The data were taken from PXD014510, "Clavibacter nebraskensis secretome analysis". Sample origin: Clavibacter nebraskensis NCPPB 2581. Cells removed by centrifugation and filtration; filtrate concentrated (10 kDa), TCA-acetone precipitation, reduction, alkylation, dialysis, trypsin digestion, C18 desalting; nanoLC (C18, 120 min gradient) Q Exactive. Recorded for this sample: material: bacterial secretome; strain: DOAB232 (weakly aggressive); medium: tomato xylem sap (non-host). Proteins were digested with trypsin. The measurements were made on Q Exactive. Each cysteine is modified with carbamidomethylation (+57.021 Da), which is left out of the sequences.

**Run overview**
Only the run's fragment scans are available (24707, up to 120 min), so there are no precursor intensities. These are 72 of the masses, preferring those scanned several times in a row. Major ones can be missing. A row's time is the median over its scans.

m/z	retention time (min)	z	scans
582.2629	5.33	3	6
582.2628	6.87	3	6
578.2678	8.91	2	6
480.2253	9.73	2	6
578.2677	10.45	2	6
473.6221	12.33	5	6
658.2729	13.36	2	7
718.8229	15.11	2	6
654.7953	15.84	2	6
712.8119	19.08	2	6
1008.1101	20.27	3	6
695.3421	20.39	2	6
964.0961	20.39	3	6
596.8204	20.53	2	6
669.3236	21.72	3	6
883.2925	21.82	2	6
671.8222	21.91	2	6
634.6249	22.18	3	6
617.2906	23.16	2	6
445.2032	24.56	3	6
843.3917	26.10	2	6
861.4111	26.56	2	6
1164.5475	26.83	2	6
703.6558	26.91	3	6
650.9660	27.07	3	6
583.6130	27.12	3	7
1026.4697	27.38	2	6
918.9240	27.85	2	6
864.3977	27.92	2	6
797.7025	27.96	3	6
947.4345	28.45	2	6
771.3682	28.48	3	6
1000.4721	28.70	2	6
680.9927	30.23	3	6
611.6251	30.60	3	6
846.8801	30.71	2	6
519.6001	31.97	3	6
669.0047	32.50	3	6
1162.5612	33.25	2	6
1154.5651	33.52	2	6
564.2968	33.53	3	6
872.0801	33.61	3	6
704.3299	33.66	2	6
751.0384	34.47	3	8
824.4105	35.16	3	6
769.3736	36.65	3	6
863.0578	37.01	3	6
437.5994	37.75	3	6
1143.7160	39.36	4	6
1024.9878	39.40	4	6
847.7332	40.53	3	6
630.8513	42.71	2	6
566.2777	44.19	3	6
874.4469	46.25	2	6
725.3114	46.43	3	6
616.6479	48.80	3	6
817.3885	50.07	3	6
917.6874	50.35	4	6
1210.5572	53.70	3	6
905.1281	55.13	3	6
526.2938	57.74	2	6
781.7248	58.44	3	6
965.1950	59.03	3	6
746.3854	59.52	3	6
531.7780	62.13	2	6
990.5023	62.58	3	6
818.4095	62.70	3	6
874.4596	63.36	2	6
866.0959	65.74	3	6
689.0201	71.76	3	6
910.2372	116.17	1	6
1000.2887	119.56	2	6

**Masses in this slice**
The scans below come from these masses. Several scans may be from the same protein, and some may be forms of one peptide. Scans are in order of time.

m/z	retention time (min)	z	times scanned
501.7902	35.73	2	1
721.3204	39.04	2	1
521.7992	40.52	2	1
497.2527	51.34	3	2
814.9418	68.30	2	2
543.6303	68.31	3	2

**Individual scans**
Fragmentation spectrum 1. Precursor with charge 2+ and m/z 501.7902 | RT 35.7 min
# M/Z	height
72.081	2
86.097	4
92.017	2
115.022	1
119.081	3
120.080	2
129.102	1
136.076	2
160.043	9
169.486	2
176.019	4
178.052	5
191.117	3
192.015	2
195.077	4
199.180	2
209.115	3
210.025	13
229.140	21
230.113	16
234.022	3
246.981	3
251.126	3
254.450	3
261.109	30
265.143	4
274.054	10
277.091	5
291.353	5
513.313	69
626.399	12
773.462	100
Peak identities: immonium L/I 86.097 | immonium F 120.080 | b2 230.113 | y4 513.313 | y5 626.399 | y6 773.462
Likeliest peptide: TQFIPIQR (90%)
Source protein: Deferrochelatase (CMN_02145, A0AAI8ZJH9)

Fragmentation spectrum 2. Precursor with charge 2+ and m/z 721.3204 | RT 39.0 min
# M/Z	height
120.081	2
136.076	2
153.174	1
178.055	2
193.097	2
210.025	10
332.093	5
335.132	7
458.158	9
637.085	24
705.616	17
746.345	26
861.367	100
Peak identities: immonium F 120.081 | immonium Y 136.076 | a2 193.097 | b3 335.132 | y7 746.345 | y8 861.367
Likeliest peptide: GYNFVDGNDDLGR (90%)
Source protein: Deferrochelatase (CMN_02145, A0AAI8ZJH9)

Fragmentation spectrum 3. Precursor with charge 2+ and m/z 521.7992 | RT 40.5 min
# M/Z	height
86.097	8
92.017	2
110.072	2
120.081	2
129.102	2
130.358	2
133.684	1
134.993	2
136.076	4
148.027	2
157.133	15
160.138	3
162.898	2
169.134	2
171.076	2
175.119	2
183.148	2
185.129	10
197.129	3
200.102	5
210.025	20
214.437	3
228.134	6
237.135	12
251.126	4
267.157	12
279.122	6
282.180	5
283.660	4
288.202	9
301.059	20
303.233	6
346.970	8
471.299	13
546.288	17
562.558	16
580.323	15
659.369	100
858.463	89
Peak identities: immonium L/I 86.097 | a2 157.133 | y1 175.119 | b2 185.129 | int(AQ) 200.102 | y2 288.202 | y4 546.288 | y5 659.369 | y7 858.463
Likeliest peptide: ALAQLEELR (98%)
Source protein: Hypothetical secreted protein (CMN_02126, A0AAI8ZJH5)

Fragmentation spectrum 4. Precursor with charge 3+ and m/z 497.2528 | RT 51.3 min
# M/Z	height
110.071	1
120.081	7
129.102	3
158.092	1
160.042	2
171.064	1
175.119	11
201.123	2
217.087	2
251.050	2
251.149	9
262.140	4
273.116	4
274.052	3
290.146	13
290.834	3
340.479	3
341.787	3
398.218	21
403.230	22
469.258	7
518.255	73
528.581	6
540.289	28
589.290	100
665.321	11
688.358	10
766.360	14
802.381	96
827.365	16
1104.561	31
Peak identities: immonium H 110.071 | immonium F 120.081 | y1-17 158.092 | y1 175.119 | b2 251.149 | y2-17 273.116 | y2 290.146 | b3 398.218 | y3 403.230 | b4 469.258 | y4 518.255 | b5 540.289 | y5 589.290 | y6 688.358 | b7 802.381
Likeliest peptide: LHFAAFDVADIDR (99%)
Source protein: Deferrochelatase (CMN_02145, A0AAI8ZJH9)

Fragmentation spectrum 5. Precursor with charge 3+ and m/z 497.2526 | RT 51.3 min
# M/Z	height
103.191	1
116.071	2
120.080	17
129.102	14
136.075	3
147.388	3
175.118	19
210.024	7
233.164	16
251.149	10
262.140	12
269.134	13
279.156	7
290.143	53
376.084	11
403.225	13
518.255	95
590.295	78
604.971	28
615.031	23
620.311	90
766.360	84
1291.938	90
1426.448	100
Same precursor as scan 4 and at about the same time. Shared peaks include scan 4's b2, y1, y2, y3 and y4.
Peak identities: immonium F 120.080 | y1 175.118 | b2 251.149 | y2 290.143 | y3 403.225 | y4 518.255 | y11^2 620.311
Likeliest peptide: LHFAAFDVADIDR (90%)
Source protein: Deferrochelatase (CMN_02145, A0AAI8ZJH9)

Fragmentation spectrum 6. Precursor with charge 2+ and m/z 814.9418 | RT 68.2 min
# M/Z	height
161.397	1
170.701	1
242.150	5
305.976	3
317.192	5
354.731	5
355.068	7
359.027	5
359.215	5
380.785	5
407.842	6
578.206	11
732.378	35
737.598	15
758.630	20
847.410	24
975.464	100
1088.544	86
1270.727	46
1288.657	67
Peak identities: b3 242.150 | y3 317.192 | y7 732.378 | y8 847.410 | y9 975.464 | y10 1088.544 | y12 1288.657
Likeliest peptide: AGLVSLLQDWSAAAAR (90%)
Source protein: Deferrochelatase (CMN_02145, A0AAI8ZJH9)

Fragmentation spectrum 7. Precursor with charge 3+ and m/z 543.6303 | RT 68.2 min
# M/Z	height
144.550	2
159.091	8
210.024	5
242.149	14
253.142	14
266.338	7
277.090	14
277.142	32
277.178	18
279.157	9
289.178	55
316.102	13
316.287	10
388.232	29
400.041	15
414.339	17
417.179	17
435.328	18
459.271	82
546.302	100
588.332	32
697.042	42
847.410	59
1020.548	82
Peak identities: immonium W 159.091 | b3 242.149 | y4 388.232 | y5 459.271 | y6 546.302 | y8 847.410
Likeliest peptide: AGLVSLLQDWSAAAAR (90%)
Source protein: Deferrochelatase (CMN_02145, A0AAI8ZJH9)

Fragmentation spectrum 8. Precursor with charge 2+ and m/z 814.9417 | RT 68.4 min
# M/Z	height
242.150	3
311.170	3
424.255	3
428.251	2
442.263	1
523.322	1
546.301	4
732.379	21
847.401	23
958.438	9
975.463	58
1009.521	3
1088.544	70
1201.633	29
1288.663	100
Same precursor as scan 6 and at about the same time. Recurring here: that scan's b3, y7, y8, y9, y10 and y12.
Peak identities: b3 242.150 | b5 428.251 | int(SLLQ) 442.263 | b6-18 523.322 | y6 546.301 | y7 732.379 | y8 847.401 | y9-17 958.438 | y9 975.463 | y10 1088.544 | y11 1201.633 | y12 1288.663
Likeliest peptide: AGLVSLLQDWSAAAAR (99%)
Source protein: Deferrochelatase (CMN_02145, A0AAI8ZJH9)

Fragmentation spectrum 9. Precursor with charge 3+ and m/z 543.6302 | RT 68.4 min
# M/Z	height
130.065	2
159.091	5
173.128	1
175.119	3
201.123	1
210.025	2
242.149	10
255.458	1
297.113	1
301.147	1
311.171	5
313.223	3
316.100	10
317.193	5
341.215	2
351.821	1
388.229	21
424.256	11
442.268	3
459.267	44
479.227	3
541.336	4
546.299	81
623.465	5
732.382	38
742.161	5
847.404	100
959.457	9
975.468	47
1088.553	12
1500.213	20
Same neutral mass as scan 8, at another charge and at about the same time. Shared peaks include that scan's b3, y6, y7, y8, y9 and y10.
Peak identities: immonium W 159.091 | int(SL-28) 173.128 | y1 175.119 | int(SL) 201.123 | b3 242.149 | a4 313.223 | y3 317.193 | b4 341.215 | y4 388.229 | int(SLLQ) 442.268 | y5 459.267 | y9-18^2 479.227 | b6 541.336 | y6 546.299 | y7 732.382 | y8 847.404 | y9 975.468 | y10 1088.553
Likeliest peptide: AGLVSLLQDWSAAAAR (99%)
Source protein: Deferrochelatase (CMN_02145, A0AAI8ZJH9)

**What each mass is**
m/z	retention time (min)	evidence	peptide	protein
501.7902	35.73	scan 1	TQFIPIQR	Deferrochelatase (A0AAI8ZJH9)
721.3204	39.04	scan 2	GYNFVDGNDDLGR	Deferrochelatase (A0AAI8ZJH9)
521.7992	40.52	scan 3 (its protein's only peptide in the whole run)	ALAQLEELR	Hypothetical secreted protein (A0AAI8ZJH5) (rests on one peptide)
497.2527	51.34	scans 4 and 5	LHFAAFDVADIDR	Deferrochelatase (A0AAI8ZJH9)
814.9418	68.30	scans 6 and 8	AGLVSLLQDWSAAAAR	Deferrochelatase (A0AAI8ZJH9)
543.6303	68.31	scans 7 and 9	AGLVSLLQDWSAAAAR	Deferrochelatase (A0AAI8ZJH9)

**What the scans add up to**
- Scans 1, 2, 4, 5, 6, 7, 8 and 9: 4 peptides of Deferrochelatase (CMN_02145, A0AAI8ZJH9). These scans cover residues 88-116, 373-385 and 401-408 of its 446 residues.